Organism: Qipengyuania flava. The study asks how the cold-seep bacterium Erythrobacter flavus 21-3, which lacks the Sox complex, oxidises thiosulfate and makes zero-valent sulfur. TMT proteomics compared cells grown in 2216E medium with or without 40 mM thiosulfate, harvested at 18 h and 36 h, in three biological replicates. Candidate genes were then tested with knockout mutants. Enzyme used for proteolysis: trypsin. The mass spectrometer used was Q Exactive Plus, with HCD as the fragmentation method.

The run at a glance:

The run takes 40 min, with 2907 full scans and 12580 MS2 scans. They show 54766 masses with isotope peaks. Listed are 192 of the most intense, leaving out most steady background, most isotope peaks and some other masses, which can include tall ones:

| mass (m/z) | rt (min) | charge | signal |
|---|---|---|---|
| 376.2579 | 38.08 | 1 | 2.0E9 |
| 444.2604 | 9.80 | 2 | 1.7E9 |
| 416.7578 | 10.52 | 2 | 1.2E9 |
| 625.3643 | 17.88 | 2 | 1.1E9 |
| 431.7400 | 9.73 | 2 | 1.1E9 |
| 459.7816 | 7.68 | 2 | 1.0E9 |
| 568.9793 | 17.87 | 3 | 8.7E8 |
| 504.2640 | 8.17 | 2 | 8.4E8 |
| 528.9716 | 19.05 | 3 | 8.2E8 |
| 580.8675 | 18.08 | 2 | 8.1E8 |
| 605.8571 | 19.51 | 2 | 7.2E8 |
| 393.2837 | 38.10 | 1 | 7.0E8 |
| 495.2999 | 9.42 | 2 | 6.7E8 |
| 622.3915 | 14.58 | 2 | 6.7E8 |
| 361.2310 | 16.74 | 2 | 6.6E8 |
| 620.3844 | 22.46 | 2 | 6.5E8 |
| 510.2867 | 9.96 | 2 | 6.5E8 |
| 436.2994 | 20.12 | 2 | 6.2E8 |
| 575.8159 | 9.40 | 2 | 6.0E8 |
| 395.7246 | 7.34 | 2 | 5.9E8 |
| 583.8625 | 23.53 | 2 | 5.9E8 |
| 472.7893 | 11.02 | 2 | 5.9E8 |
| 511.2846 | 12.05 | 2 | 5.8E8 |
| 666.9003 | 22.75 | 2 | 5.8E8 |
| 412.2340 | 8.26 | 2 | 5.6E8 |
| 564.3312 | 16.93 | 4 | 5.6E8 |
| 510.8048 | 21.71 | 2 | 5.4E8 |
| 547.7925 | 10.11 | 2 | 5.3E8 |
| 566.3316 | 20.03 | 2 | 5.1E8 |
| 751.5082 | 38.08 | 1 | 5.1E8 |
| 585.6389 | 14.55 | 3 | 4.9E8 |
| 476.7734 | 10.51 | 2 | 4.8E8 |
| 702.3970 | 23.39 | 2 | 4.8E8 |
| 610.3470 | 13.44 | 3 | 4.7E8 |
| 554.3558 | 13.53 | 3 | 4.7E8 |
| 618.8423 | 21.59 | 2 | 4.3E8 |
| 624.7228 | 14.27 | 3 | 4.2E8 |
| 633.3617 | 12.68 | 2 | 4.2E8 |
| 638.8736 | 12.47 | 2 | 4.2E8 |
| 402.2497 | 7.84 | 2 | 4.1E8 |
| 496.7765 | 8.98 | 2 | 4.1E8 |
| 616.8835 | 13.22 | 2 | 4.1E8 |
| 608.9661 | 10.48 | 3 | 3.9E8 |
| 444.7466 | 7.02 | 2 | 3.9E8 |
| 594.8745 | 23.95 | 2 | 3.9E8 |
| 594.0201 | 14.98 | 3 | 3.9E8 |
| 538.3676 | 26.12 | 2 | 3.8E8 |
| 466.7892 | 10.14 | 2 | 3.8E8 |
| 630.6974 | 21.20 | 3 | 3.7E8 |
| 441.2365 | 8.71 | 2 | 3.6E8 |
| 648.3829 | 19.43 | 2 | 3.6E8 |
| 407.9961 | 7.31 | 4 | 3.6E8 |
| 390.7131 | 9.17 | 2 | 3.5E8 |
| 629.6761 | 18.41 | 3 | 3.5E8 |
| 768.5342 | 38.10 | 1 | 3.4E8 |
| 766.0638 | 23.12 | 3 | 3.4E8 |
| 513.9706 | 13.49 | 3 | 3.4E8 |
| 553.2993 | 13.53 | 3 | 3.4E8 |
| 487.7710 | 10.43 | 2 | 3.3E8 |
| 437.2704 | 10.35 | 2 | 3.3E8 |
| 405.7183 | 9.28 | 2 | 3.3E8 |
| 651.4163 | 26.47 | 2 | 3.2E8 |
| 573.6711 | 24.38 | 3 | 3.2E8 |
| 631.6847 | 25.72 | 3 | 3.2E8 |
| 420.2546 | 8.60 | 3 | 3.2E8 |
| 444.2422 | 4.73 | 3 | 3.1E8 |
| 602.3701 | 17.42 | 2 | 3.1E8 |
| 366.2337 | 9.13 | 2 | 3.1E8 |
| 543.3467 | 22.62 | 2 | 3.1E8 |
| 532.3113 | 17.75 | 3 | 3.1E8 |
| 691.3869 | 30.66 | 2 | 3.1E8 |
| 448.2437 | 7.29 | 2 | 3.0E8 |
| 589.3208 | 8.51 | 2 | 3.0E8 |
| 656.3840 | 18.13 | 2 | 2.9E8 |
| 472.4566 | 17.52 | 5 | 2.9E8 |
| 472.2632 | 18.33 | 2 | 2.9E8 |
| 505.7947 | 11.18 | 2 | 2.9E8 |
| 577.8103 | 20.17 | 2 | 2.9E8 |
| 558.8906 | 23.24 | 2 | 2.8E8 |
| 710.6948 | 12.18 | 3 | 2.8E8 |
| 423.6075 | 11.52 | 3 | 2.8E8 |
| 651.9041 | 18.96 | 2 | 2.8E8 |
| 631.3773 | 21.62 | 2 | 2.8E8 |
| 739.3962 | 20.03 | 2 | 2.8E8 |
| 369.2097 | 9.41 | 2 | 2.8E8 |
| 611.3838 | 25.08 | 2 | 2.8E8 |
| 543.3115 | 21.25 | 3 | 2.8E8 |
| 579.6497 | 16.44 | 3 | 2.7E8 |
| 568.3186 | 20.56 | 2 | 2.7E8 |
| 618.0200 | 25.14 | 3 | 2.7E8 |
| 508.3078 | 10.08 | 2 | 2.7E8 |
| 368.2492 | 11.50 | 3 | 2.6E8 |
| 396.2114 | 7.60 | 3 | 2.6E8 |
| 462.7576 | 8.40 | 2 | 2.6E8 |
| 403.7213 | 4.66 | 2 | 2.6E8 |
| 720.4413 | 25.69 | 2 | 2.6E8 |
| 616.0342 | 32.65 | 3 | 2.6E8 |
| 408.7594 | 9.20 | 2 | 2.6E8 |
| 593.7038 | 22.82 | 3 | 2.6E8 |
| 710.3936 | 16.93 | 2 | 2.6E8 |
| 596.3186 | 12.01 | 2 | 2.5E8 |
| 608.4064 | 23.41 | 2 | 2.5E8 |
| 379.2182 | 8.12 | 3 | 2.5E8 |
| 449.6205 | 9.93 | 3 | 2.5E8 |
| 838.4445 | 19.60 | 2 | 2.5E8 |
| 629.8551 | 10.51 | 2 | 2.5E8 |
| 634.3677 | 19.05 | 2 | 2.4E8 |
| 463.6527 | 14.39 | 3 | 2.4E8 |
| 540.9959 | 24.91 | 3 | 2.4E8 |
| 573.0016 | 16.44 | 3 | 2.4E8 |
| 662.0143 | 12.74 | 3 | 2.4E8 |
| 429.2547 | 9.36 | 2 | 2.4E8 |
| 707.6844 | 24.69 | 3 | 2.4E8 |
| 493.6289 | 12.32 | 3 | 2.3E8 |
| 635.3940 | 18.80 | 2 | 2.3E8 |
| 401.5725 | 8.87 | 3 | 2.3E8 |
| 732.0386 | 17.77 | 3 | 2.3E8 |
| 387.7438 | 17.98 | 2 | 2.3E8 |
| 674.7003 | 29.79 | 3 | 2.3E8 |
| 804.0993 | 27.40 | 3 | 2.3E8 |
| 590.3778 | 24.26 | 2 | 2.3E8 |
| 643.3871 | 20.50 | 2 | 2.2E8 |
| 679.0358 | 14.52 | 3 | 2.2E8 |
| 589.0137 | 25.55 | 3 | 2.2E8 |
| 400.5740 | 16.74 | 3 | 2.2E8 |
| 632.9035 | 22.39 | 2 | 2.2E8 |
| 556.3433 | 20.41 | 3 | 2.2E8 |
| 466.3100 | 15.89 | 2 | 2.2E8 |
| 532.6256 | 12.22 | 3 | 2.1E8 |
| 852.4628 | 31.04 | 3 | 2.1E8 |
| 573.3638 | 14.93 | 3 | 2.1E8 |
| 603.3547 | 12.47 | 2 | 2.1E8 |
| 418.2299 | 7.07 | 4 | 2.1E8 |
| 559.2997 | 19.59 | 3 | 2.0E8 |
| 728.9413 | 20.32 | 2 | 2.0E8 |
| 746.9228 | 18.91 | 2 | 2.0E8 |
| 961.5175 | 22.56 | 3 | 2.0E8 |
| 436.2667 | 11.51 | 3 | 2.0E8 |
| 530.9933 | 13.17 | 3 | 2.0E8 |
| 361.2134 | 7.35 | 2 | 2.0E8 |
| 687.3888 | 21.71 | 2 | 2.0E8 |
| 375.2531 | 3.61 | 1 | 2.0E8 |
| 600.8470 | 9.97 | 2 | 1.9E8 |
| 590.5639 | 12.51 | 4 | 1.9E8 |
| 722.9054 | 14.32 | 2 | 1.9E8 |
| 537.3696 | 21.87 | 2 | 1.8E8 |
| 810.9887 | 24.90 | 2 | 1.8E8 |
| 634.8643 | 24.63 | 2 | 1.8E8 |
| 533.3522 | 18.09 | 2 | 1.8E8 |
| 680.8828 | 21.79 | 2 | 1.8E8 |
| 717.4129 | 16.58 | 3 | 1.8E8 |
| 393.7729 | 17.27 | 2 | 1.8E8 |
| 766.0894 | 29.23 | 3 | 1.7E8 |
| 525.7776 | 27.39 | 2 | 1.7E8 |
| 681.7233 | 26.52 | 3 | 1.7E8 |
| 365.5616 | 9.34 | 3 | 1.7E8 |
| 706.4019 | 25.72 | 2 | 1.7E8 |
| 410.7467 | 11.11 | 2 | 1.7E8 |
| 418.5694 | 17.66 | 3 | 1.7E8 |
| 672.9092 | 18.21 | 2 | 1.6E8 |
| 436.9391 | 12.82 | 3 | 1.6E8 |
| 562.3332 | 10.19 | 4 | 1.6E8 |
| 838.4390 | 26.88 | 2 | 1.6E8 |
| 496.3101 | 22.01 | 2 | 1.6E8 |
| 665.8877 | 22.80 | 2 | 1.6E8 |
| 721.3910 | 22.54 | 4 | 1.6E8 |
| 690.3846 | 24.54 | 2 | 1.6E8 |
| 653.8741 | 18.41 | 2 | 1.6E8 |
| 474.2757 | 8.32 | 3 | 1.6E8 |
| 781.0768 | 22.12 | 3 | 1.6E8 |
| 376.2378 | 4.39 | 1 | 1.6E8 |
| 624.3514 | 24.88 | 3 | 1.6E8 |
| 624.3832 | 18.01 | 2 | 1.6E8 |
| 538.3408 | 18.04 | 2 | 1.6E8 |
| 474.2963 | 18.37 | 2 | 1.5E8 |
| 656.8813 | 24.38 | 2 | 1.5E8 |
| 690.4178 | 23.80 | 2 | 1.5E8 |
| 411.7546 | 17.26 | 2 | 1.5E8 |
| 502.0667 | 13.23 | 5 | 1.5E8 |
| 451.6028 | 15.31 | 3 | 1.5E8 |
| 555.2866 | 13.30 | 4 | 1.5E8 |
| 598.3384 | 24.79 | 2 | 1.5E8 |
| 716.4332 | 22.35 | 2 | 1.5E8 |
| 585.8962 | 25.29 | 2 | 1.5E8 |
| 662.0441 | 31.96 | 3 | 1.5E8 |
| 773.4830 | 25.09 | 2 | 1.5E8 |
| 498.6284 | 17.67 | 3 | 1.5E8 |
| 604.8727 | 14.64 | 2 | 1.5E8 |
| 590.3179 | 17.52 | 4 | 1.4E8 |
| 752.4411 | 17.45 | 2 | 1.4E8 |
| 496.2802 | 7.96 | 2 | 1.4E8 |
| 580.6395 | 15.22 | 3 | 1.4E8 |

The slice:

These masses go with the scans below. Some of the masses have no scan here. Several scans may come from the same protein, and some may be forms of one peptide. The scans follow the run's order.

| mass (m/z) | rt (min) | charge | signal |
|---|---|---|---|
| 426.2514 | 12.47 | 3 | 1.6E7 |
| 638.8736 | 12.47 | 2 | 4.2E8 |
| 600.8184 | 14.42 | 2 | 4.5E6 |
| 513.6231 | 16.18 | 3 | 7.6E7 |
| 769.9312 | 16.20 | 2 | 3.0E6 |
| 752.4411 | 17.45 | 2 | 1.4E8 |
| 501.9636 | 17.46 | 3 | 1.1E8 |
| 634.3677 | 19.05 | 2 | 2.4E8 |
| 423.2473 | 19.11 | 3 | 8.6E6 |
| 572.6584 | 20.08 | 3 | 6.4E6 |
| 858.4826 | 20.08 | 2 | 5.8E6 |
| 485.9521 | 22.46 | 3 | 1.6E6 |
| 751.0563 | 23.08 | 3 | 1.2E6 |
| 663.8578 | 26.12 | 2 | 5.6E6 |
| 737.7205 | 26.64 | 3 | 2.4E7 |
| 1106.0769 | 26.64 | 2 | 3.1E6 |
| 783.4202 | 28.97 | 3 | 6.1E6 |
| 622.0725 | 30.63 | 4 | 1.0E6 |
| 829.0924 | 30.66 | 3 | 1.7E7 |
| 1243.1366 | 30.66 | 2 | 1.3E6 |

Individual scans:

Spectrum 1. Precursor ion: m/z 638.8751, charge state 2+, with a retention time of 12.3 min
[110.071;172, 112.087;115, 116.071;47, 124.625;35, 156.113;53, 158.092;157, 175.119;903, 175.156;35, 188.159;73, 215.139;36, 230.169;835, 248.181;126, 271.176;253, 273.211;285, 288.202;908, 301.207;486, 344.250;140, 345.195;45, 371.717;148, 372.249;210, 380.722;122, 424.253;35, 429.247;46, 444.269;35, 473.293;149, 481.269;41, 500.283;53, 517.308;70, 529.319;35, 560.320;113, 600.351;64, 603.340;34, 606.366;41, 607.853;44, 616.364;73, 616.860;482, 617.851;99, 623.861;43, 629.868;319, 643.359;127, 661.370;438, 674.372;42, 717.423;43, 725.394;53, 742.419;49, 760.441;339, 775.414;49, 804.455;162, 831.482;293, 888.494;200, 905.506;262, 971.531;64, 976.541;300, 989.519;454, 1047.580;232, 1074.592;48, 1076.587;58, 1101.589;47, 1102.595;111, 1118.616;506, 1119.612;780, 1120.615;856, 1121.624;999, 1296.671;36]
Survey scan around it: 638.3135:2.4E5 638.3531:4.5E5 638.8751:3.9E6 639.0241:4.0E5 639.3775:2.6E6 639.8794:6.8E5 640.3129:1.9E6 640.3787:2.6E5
Peak annotations: 288.202 -> y2 | 175.119 -> y1 | 230.169 -> intact tag | 301.207 -> b1 | 661.370 -> b5 | 760.441 -> b6 | 629.868 -> precursor-H2O++ | 976.541 -> y10 | 831.482 -> b7 | 273.211 -> a1 | 905.506 -> y9 | 271.176 -> y2-NH3 | 372.249 -> b2 | 888.494 -> b8 | 804.455 -> y8 | 158.092 -> y1-NH3 | 473.293 -> b3 | 344.250 -> a2 | 643.359 -> b5-H2O | 112.087 -> R-NH3 immonium | 560.320 -> b4 | 517.308 -> y5 | 971.531 -> b9-H2O | 500.283 -> y5-NH3 | 429.247 -> y4-NH3 | 717.423 -> y7 | 215.139 -> int(TI)
Top candidate: (tmt)-AATSTVAGTIR
Certainty: 0.99
Alternatives: none
Source protein: Insulinase family protein (D0Y83_06820, A0A5P6NAF5, Qipengyuania flava)

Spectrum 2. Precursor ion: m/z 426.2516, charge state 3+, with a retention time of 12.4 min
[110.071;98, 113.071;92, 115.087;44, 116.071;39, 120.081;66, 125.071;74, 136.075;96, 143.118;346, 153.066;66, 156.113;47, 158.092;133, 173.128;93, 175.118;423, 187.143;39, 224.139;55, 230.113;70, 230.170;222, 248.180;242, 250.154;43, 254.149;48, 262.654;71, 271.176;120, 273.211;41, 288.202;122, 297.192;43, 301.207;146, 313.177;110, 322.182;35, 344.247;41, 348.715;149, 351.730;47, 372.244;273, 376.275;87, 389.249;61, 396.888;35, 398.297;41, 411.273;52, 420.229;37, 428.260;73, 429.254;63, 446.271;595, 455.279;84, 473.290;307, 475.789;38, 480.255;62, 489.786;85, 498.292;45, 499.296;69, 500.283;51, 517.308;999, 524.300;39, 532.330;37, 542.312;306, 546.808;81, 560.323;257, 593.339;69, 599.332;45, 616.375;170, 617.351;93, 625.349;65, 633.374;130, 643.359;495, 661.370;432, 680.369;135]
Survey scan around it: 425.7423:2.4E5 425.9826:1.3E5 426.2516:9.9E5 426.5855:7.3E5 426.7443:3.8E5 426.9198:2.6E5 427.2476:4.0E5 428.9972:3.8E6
The same neutral mass as scan 1, in a different charge state and at about the same time. Recurring here: scan 1's b1, b2, b3, b4, b5, y1, y2 and y5.
Peak annotations: 517.308 -> y5 | 446.271 -> y4 | 643.359 -> b5-H2O | 661.370 -> b5 | 175.118 -> y1 | 473.290 -> b3 | 542.312 -> b4-H2O | 372.244 -> b2 | 560.323 -> b4 | 230.170 -> intact tag | 616.375 -> y6 | 301.207 -> b1 | 158.092 -> y1-NH3 | 633.374 -> a5 | 288.202 -> y2 | 271.176 -> y2-NH3 | 455.279 -> b3-H2O | 428.260 -> y4-H2O | 230.113 -> int(AGT) | 499.296 -> y5-H2O | 480.255 -> y10-NH3++ | 389.249 -> y3 | 500.283 -> y5-NH3 | 250.154 -> y5-H2O++ | 273.211 -> a1 | 344.247 -> a2 | 532.330 -> a4
Top candidate: (tmt)-AATSTVAGTIR
Certainty: 0.99
Alternatives: none
Source protein: Insulinase family protein (D0Y83_06820, A0A5P6NAF5, Qipengyuania flava)

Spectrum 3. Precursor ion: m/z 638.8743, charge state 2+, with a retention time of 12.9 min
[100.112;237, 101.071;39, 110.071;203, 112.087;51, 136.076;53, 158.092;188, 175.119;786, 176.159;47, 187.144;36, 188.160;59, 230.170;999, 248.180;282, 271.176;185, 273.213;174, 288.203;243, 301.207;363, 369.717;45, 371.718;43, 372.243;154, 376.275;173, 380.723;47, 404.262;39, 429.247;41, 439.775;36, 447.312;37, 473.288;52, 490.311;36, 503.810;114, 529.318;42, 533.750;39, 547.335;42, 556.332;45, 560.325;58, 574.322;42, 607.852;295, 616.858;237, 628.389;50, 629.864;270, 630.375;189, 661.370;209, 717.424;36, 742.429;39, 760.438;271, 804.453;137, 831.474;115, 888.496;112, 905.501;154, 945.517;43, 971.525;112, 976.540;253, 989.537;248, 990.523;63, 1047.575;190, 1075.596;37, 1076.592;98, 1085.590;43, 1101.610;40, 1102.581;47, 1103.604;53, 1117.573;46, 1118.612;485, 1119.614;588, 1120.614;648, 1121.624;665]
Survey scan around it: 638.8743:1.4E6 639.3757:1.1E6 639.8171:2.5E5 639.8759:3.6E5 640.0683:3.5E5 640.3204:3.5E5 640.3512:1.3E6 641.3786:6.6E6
Same neutral mass as scan 2, at another charge. Recurring here: scan 2's b1, b2, b3, b4, b5, y1 and y2.
Peak annotations: 230.170 -> intact tag | 175.119 -> y1 | 301.207 -> b1 | 760.438 -> b6 | 629.864 -> precursor-H2O++ | 976.540 -> y10 | 989.537 -> b9 | 288.203 -> y2 | 661.370 -> b5 | 158.092 -> y1-NH3 | 271.176 -> y2-NH3 | 273.213 -> a1 | 372.243 -> b2 | 905.501 -> y9 | 804.453 -> y8 | 831.474 -> b7 | 888.496 -> b8 | 971.525 -> b9-H2O | 560.325 -> b4 | 473.288 -> b3 | 112.087 -> R-NH3 immonium | 429.247 -> y4-NH3 | 742.429 -> b6-H2O | 717.424 -> y7
Top candidate: (tmt)-AATSTVAGTIR
Certainty: 0.99
Alternatives: none
Source protein: Insulinase family protein (D0Y83_06820, A0A5P6NAF5, Qipengyuania flava)

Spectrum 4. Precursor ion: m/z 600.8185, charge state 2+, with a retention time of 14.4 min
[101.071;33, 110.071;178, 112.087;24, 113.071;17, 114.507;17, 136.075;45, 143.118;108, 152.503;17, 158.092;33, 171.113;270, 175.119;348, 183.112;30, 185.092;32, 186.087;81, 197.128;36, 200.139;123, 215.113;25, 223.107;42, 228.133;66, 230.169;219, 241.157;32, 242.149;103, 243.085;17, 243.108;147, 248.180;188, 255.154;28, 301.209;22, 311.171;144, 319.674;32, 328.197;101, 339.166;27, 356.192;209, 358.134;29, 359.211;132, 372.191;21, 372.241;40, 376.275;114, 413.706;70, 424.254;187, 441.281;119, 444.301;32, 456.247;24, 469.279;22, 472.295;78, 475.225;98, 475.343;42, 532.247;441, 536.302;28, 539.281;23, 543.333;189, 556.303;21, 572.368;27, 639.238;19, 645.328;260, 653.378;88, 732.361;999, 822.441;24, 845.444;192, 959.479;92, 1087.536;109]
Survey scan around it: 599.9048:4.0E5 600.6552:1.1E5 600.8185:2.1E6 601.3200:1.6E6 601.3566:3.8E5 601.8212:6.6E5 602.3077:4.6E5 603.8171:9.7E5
Peak annotations: 732.361 -> y8 | 532.247 -> y6 | 175.119 -> y1 | 171.113 -> b2 | 645.328 -> y7 | 356.192 -> b4 | 845.444 -> y9 | 243.108 -> int(GAN) | 200.139 -> int(NI-CO) | 441.281 -> a5 | 1087.536 -> y12 | 143.118 -> a2 | 242.149 -> b3 | 328.197 -> a4 | 475.225 -> y5 | 959.479 -> y10 | 186.087 -> int(AN) | 228.133 -> int(NI) | 158.092 -> y1-NH3 | 339.166 -> b4-NH3 | 112.087 -> R-NH3 immonium | 822.441 -> b10-H2O | 539.281 -> b6-NH3 | 469.279 -> b5 | 556.303 -> b6
Top candidate: LGANISLGGGADR
Certainty: 0.99
Alternatives: none
Source protein: Insulinase family protein (D0Y83_06820, A0A5P6NAF5, Qipengyuania flava)

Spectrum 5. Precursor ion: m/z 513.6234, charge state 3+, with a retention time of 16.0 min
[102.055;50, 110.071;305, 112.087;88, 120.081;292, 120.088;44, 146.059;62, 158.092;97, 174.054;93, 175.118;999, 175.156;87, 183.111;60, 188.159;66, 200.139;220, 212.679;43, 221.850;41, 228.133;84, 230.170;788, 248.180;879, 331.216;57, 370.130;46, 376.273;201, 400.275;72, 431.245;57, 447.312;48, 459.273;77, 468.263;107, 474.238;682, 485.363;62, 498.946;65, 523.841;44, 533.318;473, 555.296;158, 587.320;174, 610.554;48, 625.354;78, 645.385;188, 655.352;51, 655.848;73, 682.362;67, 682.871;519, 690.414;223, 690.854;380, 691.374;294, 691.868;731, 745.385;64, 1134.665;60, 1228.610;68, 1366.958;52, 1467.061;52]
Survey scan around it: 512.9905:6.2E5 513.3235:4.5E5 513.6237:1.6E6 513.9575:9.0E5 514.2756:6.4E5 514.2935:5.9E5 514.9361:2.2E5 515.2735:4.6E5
Peak annotations: 175.118 -> y1 | 230.170 -> intact tag | 474.238 -> b2 | 682.871 -> b8++ | 533.318 -> y7++ | 120.081 -> F immonium | 587.320 -> b3 | 468.263 -> y6-NH3++ | 158.092 -> y1-NH3 | 112.087 -> R-NH3 immonium | 625.354 -> b7++ | 745.385 -> b5 | 331.216 -> a1 | 102.055 -> E immonium
Top candidate: (tmt)-EDITGFK(tmt)DR
Certainty: 0.95
Alternatives: none
Source protein: Insulinase family protein (D0Y83_06820, A0A5P6NAF5, Qipengyuania flava)

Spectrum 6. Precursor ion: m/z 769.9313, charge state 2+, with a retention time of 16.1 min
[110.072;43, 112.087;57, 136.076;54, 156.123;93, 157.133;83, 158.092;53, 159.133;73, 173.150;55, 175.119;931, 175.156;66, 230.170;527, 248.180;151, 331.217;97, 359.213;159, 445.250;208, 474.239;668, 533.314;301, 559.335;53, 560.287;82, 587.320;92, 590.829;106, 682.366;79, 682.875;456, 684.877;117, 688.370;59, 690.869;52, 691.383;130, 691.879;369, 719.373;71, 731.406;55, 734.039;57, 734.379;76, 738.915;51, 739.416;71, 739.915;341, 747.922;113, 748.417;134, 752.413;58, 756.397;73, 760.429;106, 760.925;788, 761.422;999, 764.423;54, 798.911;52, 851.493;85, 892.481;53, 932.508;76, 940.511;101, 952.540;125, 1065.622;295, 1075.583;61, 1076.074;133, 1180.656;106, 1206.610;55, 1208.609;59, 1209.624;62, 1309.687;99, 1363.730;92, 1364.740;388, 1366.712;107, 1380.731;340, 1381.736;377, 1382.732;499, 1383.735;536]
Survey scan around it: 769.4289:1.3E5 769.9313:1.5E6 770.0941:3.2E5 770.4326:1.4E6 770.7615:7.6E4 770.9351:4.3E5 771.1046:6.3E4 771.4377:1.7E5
The same neutral mass as scan 5, at another charge and at about the same time. Shared peaks include that scan's b2, b3, b8++, y1 and y7++.
Peak annotations: 761.422 -> precursor-NH3++ | 175.119 -> y1 | 760.925 -> precursor-H2O++ | 474.239 -> b2 | 230.170 -> intact tag | 682.875 -> b8++ | 1364.740 -> b8 | 533.314 -> y7++ | 1065.622 -> y7 | 359.213 -> b1 | 952.540 -> y6 | 1180.656 -> y8 | 590.829 -> y8++ | 331.217 -> a1 | 587.320 -> b3 | 851.493 -> y5 | 688.370 -> b4 | 112.087 -> R-NH3 immonium | 158.092 -> y1-NH3
Top candidate: (tmt)-EDITGFK(tmt)DR
Certainty: 0.99
Alternatives: none
Source protein: Insulinase family protein (D0Y83_06820, A0A5P6NAF5, Qipengyuania flava)

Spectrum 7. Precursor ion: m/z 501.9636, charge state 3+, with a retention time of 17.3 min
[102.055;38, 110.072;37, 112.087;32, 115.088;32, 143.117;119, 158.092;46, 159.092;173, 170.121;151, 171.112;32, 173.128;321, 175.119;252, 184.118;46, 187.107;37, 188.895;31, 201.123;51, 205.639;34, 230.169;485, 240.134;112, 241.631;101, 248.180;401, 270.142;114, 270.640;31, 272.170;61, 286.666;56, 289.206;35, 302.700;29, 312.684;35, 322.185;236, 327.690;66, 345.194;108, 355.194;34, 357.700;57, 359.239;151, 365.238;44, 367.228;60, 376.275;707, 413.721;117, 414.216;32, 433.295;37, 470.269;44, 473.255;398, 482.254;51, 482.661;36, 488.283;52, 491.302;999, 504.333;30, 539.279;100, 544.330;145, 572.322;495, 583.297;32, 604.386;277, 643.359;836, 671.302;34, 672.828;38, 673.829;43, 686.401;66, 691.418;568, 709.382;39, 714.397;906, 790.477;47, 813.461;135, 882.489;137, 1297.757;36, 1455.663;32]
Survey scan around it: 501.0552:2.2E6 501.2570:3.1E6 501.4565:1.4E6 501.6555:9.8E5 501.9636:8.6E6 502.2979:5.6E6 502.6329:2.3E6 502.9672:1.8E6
Peak annotations: 491.302 -> y2 | 714.397 -> b5 | 643.359 -> b4 | 376.275 -> y1 | 691.418 -> y4 | 572.322 -> b3 | 230.169 -> intact tag | 473.255 -> b2 | 173.128 -> int(SI-CO) | 604.386 -> y3 | 544.330 -> a3 | 882.489 -> b7-H2O | 813.461 -> b6 | 143.117 -> int(VA-CO) | 345.194 -> b1 | 686.401 -> a5 | 201.123 -> int(SI) | 790.477 -> y5 | 187.107 -> int(VS) | 171.112 -> int(VA) | 302.700 -> y3++
Top candidate: (tmt)-DQVAAVSIDK(tmt)
Certainty: 0.99
Alternatives: none
Source protein: Insulinase family protein (D0Y83_06820, A0A5P6NAF5, Qipengyuania flava)

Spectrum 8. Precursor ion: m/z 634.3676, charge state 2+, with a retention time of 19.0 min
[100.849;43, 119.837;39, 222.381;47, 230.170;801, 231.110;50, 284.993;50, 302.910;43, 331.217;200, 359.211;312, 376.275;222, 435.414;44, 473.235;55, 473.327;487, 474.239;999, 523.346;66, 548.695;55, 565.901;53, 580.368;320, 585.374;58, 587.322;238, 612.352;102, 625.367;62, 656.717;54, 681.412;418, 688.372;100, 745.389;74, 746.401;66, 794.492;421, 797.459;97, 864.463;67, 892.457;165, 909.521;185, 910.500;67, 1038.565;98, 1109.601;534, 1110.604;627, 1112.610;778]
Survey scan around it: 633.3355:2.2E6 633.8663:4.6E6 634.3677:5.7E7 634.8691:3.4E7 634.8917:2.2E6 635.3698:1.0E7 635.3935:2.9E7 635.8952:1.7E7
Compared with scan 6, the neutral mass is about 271.13 Da lighter. Shared peaks include scan 6's b1, b2, b3 and b4. Moved by the same mass: scan 6's y5 to 580.368 (y3 here), y6 to 681.412 (y4 here), y7 to 794.492 (y5 here), y8 to 909.521 (y6 here).
Peak annotations: 474.239 -> b2 | 230.170 -> intact tag | 794.492 -> y5 | 681.412 -> y4 | 580.368 -> y3 | 359.211 -> b1 | 587.322 -> b3 | 376.275 -> y1 | 331.217 -> a1 | 909.521 -> y6 | 892.457 -> b6 | 688.372 -> b4 | 745.389 -> b5 | 864.463 -> a6 | 523.346 -> y2 | 625.367 -> precursor-H2O++
Top candidate: (tmt)-EDITGFK(tmt)
Certainty: 0.99
Alternatives: none
Source protein: Insulinase family protein (D0Y83_06820, A0A5P6NAF5, Qipengyuania flava)

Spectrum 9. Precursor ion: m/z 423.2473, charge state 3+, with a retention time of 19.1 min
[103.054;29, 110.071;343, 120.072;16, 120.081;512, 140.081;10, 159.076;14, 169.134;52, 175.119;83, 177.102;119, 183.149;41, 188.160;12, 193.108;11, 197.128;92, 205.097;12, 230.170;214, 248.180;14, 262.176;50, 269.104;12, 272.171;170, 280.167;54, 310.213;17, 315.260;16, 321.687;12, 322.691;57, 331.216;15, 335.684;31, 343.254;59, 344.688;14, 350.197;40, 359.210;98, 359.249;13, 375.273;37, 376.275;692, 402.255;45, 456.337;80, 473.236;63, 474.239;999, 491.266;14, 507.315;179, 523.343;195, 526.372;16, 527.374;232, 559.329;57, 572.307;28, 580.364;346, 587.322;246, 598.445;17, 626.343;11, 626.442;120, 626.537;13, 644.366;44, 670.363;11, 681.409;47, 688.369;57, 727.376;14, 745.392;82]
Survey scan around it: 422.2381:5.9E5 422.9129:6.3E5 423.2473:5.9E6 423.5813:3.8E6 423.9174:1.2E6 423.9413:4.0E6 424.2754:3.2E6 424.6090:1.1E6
Same neutral mass as scan 8, in a different charge state and at about the same time. The peaks in common include scan 8's b2, b3, b4, b5, y1, y2, y3 and y4.
Peak annotations: 474.239 -> b2 | 376.275 -> y1 | 120.081 -> F immonium | 580.364 -> y3 | 587.322 -> b3 | 230.170 -> intact tag | 523.343 -> y2 | 177.102 -> int(GF-CO) | 359.210 -> b1 | 745.392 -> b5 | 559.329 -> a3 | 688.369 -> b4 | 262.176 -> y2++ | 681.409 -> y4 | 331.216 -> a1 | 159.076 -> int(TG) | 727.376 -> b5-H2O | 359.249 -> y1-NH3 | 205.097 -> int(GF) | 670.363 -> b4-H2O
Top candidate: (tmt)-EDITGFK(tmt)
Certainty: 0.99
Alternatives: none
Source protein: Insulinase family protein (D0Y83_06820, A0A5P6NAF5, Qipengyuania flava)

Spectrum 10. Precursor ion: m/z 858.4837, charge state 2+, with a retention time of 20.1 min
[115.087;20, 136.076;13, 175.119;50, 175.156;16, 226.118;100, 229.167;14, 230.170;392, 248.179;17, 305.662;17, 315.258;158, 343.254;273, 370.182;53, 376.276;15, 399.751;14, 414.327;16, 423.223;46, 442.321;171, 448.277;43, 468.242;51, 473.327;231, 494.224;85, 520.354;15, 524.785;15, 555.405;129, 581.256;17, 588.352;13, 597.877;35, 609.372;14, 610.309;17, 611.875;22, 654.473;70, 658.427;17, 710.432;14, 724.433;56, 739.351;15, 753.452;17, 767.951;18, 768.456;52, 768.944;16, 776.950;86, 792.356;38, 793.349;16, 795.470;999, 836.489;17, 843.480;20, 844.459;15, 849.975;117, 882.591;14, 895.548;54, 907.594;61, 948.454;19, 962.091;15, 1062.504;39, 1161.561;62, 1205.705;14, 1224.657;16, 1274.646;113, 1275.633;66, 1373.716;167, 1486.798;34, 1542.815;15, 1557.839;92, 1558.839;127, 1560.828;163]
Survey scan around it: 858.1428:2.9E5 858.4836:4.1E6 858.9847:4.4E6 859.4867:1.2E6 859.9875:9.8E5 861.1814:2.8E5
Peak annotations: 230.170 -> intact tag | 343.254 -> b1 | 442.321 -> b2 | 1373.716 -> y12 | 315.258 -> a1 | 555.405 -> b3 | 849.975 -> precursor-NH3++ | 1274.646 -> y11 | 494.224 -> y4 | 654.473 -> b4 | 1161.561 -> y10 | 907.594 -> b6-NH3 | 724.433 -> b11++ | 1062.504 -> y9 | 792.356 -> y7 | 611.875 -> b9++ | 948.454 -> y8 | 767.951 -> b12++ | 581.256 -> y5 | 414.327 -> a2 | 136.076 -> Y immonium
Top candidate: (tmt)-IVLVNRPNSPQSY
Certainty: 0.99
Alternatives: none
Source protein: Insulinase family protein (D0Y83_06820, A0A5P6NAF5, Qipengyuania flava)

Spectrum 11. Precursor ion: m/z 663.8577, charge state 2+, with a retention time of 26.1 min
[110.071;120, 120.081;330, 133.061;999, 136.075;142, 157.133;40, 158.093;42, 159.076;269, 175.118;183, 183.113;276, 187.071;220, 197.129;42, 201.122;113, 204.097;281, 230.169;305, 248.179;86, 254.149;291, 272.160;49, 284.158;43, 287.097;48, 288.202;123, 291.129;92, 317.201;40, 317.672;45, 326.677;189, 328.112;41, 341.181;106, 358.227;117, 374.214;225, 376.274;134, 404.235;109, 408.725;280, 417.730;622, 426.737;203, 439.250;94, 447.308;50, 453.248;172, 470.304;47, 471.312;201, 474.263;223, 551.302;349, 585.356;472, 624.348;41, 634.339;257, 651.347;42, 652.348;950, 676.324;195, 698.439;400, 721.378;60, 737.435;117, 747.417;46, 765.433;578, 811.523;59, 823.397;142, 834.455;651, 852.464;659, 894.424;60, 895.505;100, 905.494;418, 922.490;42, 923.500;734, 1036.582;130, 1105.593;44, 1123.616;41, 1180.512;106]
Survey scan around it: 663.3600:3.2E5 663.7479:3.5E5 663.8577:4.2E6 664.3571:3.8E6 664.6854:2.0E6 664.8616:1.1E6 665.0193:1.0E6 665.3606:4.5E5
Peak annotations: 133.061 -> y1 | 652.348 -> b4 | 923.500 -> b7 | 852.464 -> b6 | 834.455 -> b6-H2O | 765.433 -> b5 | 905.494 -> b7-H2O | 551.302 -> b3 | 120.081 -> F immonium | 230.169 -> intact tag | 254.149 -> int(LSA-H2O) | 204.097 -> y2 | 183.113 -> int(LS-H2O) | 159.076 -> int(SA) | 634.339 -> b4-H2O | 187.071 -> y2-NH3 | 1036.582 -> b8 | 737.435 -> a5 | 201.122 -> int(LS) | 404.235 -> b2 | 895.505 -> a7 | 291.129 -> y3 | 272.160 -> int(LSA) | 747.417 -> b5-H2O | 1123.616 -> b9 | 317.201 -> b1
Top candidate: (tmt)-SSFTLSALSAN
Certainty: 0.99
Alternatives: none
Source protein: Insulinase family protein (D0Y83_06820, A0A5P6NAF5, Qipengyuania flava)

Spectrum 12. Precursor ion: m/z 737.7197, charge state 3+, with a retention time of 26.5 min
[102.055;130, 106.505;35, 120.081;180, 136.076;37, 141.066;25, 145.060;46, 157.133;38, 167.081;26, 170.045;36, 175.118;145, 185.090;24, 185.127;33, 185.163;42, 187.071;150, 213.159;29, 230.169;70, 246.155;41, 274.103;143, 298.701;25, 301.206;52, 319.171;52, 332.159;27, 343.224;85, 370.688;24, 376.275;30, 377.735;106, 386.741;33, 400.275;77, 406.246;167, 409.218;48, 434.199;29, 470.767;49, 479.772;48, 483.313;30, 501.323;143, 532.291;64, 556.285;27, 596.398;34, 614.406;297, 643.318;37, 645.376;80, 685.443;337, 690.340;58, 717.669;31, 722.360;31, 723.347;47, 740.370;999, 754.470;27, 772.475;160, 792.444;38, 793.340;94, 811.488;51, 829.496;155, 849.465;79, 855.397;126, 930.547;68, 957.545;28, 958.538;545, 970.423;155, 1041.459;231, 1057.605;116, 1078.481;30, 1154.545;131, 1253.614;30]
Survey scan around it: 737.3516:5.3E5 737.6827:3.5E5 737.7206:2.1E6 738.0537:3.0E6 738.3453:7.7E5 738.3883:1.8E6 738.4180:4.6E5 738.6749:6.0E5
Peak annotations: 740.370 -> y6 | 958.538 -> b8 | 685.443 -> b5 | 614.406 -> b4 | 1041.459 -> y9 | 120.081 -> F immonium | 772.475 -> b6 | 829.496 -> b7 | 970.423 -> y8 | 187.071 -> int(GE) | 175.118 -> y1 | 501.323 -> b3 | 274.103 -> int(SGE) | 1154.545 -> y10 | 102.055 -> E immonium | 855.397 -> y7 | 1057.605 -> b9 | 400.275 -> b2 | 230.169 -> intact tag | 930.547 -> a8 | 301.206 -> b1 | 811.488 -> b7-H2O | 409.218 -> y3 | 723.347 -> y6-NH3 | 145.060 -> int(SG) | 185.163 -> int(VL-CO) | 246.155 -> y2 | 157.133 -> int(LA-CO) | 136.076 -> Y immonium | 643.318 -> y5 | 596.398 -> b4-H2O | 185.127 -> int(LA) | 722.360 -> y6-H2O | 483.313 -> b3-H2O | 1253.614 -> y11 | 213.159 -> int(VL) | 332.159 -> int(PSF) | 754.470 -> b6-H2O | 556.285 -> y4 | 167.081 -> int(PS-H2O) | 370.688 -> y6++ | 185.090 -> int(PS)
Top candidate: (tmt)-AVTLASGEVLADDPSFYAR
Certainty: 0.99
Alternatives: none
Source protein: Insulinase family protein (D0Y83_06820, A0A5P6NAF5, Qipengyuania flava)

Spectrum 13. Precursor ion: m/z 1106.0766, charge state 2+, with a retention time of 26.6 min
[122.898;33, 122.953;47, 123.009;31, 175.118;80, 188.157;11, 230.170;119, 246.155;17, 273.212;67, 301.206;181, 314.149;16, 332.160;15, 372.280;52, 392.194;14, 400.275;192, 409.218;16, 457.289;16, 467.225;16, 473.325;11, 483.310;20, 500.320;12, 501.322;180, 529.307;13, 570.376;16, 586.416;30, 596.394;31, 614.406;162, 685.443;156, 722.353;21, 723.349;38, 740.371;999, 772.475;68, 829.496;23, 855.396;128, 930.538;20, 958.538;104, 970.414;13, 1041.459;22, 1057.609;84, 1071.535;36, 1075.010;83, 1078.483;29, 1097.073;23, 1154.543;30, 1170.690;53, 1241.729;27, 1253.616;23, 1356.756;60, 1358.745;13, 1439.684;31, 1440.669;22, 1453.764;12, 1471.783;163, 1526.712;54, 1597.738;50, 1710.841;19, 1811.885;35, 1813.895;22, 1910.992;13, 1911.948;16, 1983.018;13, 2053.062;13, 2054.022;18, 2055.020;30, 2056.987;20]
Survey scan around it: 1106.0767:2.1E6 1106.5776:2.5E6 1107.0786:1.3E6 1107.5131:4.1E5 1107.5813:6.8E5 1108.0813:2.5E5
Same neutral mass as scan 12, at another charge and at about the same time. The peaks in common include that scan's y1, y2, y3, y6, y7, y9, y10 and y11.
Peak annotations: 740.371 -> y6 | 400.275 -> b2 | 301.206 -> b1 | 501.322 -> b3 | 1471.783 -> b13 | 614.406 -> b4 | 685.443 -> b5 | 855.396 -> y7 | 230.170 -> intact tag | 958.538 -> b8 | 1057.609 -> b9 | 175.118 -> y1 | 772.475 -> b6 | 273.212 -> a1 | 1356.756 -> b12 | 1526.712 -> y14 | 1170.690 -> b10 | 372.280 -> a2 | 1597.738 -> y15 | 723.349 -> y6-NH3 | 1811.885 -> y17 | 1439.684 -> y13 | 596.394 -> b4-H2O | 1154.543 -> y10 | 1241.729 -> b11 | 829.496 -> b7 | 1097.073 -> precursor-H2O++ | 1253.616 -> y11 | 1041.459 -> y9 | 722.353 -> y6-H2O | 483.310 -> b3-H2O | 930.538 -> a8 | 1710.841 -> y16 | 246.155 -> y2 | 314.149 -> int(PSF-H2O) | 409.218 -> y3 | 332.160 -> int(PSF) | 392.194 -> y3-NH3 | 1453.764 -> b13-H2O | 473.325 -> a3
Top candidate: (tmt)-AVTLASGEVLADDPSFYAR
Certainty: 0.99
Alternatives: none
Source protein: Insulinase family protein (D0Y83_06820, A0A5P6NAF5, Qipengyuania flava)

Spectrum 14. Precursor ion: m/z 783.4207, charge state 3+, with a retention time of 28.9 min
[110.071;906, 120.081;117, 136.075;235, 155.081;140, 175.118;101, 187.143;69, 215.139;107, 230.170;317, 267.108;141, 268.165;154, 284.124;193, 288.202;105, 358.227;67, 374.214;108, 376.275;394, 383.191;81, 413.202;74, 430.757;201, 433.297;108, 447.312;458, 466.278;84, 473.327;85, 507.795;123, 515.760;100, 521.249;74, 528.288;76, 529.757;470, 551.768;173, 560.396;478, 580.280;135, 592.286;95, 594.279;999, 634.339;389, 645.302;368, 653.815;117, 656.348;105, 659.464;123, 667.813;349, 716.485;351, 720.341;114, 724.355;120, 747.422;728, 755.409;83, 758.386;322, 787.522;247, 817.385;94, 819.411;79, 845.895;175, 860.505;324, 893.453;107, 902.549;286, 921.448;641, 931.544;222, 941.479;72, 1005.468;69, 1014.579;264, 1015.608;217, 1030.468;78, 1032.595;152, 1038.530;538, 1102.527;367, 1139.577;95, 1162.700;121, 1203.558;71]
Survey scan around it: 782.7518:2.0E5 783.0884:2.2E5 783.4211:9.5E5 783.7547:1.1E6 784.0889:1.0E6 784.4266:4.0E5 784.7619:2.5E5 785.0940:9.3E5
Peak annotations: 747.422 -> b4 | 1038.530 -> y10-CH4SO | 634.339 -> b3 | 1102.527 -> y10 | 860.505 -> b5 | 230.170 -> intact tag | 1014.579 -> b7-H2O | 931.544 -> b6 | 284.124 -> int(PGE) | 551.768 -> y10++ | 1032.595 -> b7 | 120.081 -> F immonium | 720.341 -> y6 | 656.348 -> y6-CH4SO | 175.118 -> y1 | 1139.577 -> y11-CH4SO | 592.286 -> y5 | 755.409 -> y7-CH4SO | 383.191 -> int(PGEV) | 819.411 -> y7 | 528.288 -> y5-CH4SO | 521.249 -> y4 | 941.479 -> y9-CH4SO | 1005.468 -> y9 | 358.227 -> b1
Top candidate: (tmt)-QFEILATLTPGEVQAAM(ox)QR
Certainty: 0.99
Alternatives: none
Source protein: Insulinase family protein (D0Y83_06820, A0A5P6NAF5, Qipengyuania flava)

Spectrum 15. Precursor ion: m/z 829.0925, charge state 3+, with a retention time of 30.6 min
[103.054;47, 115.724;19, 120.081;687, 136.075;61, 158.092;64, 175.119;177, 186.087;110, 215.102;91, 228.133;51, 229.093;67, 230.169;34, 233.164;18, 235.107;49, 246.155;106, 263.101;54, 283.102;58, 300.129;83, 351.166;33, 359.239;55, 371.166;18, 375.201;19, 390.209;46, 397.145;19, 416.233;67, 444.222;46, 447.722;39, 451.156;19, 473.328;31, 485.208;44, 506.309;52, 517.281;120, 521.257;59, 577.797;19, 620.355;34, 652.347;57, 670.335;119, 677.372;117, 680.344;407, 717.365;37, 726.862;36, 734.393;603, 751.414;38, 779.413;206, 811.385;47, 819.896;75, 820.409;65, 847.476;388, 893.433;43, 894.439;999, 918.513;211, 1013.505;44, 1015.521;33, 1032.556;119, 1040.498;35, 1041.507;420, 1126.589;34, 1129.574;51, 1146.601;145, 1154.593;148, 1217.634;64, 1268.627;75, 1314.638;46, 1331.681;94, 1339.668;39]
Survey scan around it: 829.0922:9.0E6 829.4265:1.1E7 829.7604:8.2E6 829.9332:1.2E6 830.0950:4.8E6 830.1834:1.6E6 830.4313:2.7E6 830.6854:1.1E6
Peak annotations: 894.439 -> b6 | 120.081 -> F immonium | 734.393 -> y7 | 1041.507 -> b7 | 680.344 -> b4 | 847.476 -> y8 | 918.513 -> y9 | 779.413 -> b5 | 175.119 -> y1 | 1154.593 -> b8 | 1146.601 -> y11 | 517.281 -> b3 | 1032.556 -> y10 | 677.372 -> y6 | 186.087 -> int(NA) | 246.155 -> y2 | 1331.681 -> y13 | 215.102 -> int(VD) | 300.129 -> int(NAN) | 1268.627 -> b9 | 229.093 -> int(NN) | 416.233 -> b2 | 1217.634 -> y12 | 158.092 -> y1-NH3 | 136.075 -> Y immonium | 652.347 -> a4 | 359.239 -> y3 | 263.101 -> int(DF) | 506.309 -> y4 | 1129.574 -> y11-NH3 | 228.133 -> int(LN) | 235.107 -> int(DF-CO) | 1013.505 -> a7 | 1339.668 -> b10 | 751.414 -> a5 | 717.365 -> y7-NH3 | 230.169 -> intact tag | 620.355 -> y5 | 1126.589 -> a8 | 1015.521 -> y10-NH3 | 375.201 -> int(FLN) | 371.166 -> int(ANNA)
Top candidate: (tmt)-GETYVDFLNANNALGGNFLAR
Certainty: 0.99
Alternatives: none
Source protein: Insulinase family protein (D0Y83_06820, A0A5P6NAF5, Qipengyuania flava)

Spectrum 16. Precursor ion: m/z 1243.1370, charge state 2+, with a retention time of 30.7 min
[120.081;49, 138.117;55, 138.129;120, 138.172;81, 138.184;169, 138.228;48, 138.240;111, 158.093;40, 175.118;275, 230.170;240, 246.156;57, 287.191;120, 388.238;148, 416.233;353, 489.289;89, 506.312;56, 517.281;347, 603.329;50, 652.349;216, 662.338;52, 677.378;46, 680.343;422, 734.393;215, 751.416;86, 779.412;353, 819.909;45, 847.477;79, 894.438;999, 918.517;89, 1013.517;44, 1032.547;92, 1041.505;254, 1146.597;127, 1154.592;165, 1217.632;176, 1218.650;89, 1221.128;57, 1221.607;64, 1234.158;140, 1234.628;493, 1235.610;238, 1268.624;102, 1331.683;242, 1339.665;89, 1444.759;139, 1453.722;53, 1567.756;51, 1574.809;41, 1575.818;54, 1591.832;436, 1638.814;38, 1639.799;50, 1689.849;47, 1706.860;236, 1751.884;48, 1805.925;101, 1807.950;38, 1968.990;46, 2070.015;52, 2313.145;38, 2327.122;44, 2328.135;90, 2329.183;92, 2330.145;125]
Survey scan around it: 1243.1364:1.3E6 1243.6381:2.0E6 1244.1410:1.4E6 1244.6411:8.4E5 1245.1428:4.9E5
Same neutral mass as scan 15, in a different charge state and at about the same time. The peaks in common include scan 15's y6, y7, y8, y9, y10, y11, y12 and y13.
Peak annotations: 894.438 -> b6 | 1234.628 -> precursor-NH3++ | 1591.832 -> y15 | 680.343 -> b4 | 779.412 -> b5 | 416.233 -> b2 | 517.281 -> b3 | 175.118 -> y1 | 1041.505 -> b7 | 1331.683 -> y13 | 230.170 -> intact tag | 1706.860 -> y16 | 652.349 -> a4 | 734.393 -> y7 | 1217.632 -> y12 | 1154.592 -> b8 | 388.238 -> a2 | 1444.759 -> y14 | 1146.597 -> y11 | 287.191 -> b1 | 1268.624 -> b9 | 1805.925 -> y17 | 1032.547 -> y10 | 1339.665 -> b10 | 489.289 -> a3 | 918.517 -> y9 | 751.416 -> a5 | 847.477 -> y8 | 246.156 -> y2 | 506.312 -> y4 | 1575.818 -> y15-NH3 M+1 | 1453.722 -> b11 | 2070.015 -> y19 | 662.338 -> b4-H2O | 1567.756 -> b12 | 603.329 -> y5-NH3 | 120.081 -> F immonium | 1751.884 -> b14 | 1689.849 -> y16-NH3 | 1968.990 -> y18 | 677.378 -> y6 | 1013.517 -> a7 | 1574.809 -> y15-NH3 | 158.093 -> y1-NH3
Top candidate: (tmt)-GETYVDFLNANNALGGNFLAR
Certainty: 0.99
Alternatives: none
Source protein: Insulinase family protein (D0Y83_06820, A0A5P6NAF5, Qipengyuania flava)

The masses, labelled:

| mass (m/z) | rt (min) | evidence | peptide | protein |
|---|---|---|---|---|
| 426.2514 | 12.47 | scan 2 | (tmt)-AATSTVAGTIR | Insulinase family protein (A0A5P6NAF5) |
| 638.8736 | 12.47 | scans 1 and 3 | (tmt)-AATSTVAGTIR | Insulinase family protein (A0A5P6NAF5) |
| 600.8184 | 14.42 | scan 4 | LGANISLGGGADR | Insulinase family protein (A0A5P6NAF5) |
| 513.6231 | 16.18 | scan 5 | (tmt)-EDITGFK(tmt)DR | Insulinase family protein (A0A5P6NAF5) |
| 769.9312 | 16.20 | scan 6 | (tmt)-EDITGFK(tmt)DR | Insulinase family protein (A0A5P6NAF5) |
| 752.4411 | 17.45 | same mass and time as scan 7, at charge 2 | (tmt)-DQVAAVSIDK(tmt) | Insulinase family protein (A0A5P6NAF5) |
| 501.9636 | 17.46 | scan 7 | (tmt)-DQVAAVSIDK(tmt) | Insulinase family protein (A0A5P6NAF5) |
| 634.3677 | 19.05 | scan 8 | (tmt)-EDITGFK(tmt) | Insulinase family protein (A0A5P6NAF5) |
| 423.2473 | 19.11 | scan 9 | (tmt)-EDITGFK(tmt) | Insulinase family protein (A0A5P6NAF5) |
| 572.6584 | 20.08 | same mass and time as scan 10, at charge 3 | (tmt)-IVLVNRPNSPQSY | Insulinase family protein (A0A5P6NAF5) |
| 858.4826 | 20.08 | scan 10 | (tmt)-IVLVNRPNSPQSY | Insulinase family protein (A0A5P6NAF5) |
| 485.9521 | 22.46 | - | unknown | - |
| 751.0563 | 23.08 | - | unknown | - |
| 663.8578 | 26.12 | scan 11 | (tmt)-SSFTLSALSAN | Insulinase family protein (A0A5P6NAF5) |
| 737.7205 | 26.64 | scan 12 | (tmt)-AVTLASGEVLADDPSFYAR | Insulinase family protein (A0A5P6NAF5) |
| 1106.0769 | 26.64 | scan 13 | (tmt)-AVTLASGEVLADDPSFYAR | Insulinase family protein (A0A5P6NAF5) |
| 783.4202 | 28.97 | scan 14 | (tmt)-QFEILATLTPGEVQAAM(ox)QR | Insulinase family protein (A0A5P6NAF5) |
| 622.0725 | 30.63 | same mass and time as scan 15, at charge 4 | (tmt)-GETYVDFLNANNALGGNFLAR | Insulinase family protein (A0A5P6NAF5) |
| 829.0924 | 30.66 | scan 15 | (tmt)-GETYVDFLNANNALGGNFLAR | Insulinase family protein (A0A5P6NAF5) |
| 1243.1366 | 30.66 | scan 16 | (tmt)-GETYVDFLNANNALGGNFLAR | Insulinase family protein (A0A5P6NAF5) |

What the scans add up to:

- Scans 1, 2, 3, 4, 5, 6, 7, 8, 9, 10, 11, 12, 13, 14, 15 and 16: 10 peptides of Insulinase family protein (D0Y83_06820, A0A5P6NAF5, Qipengyuania flava). These scans cover residues 289-298, 394-404, 416-453, 583-606, 682-690, 745-757 and 770-790 of its 951 residues.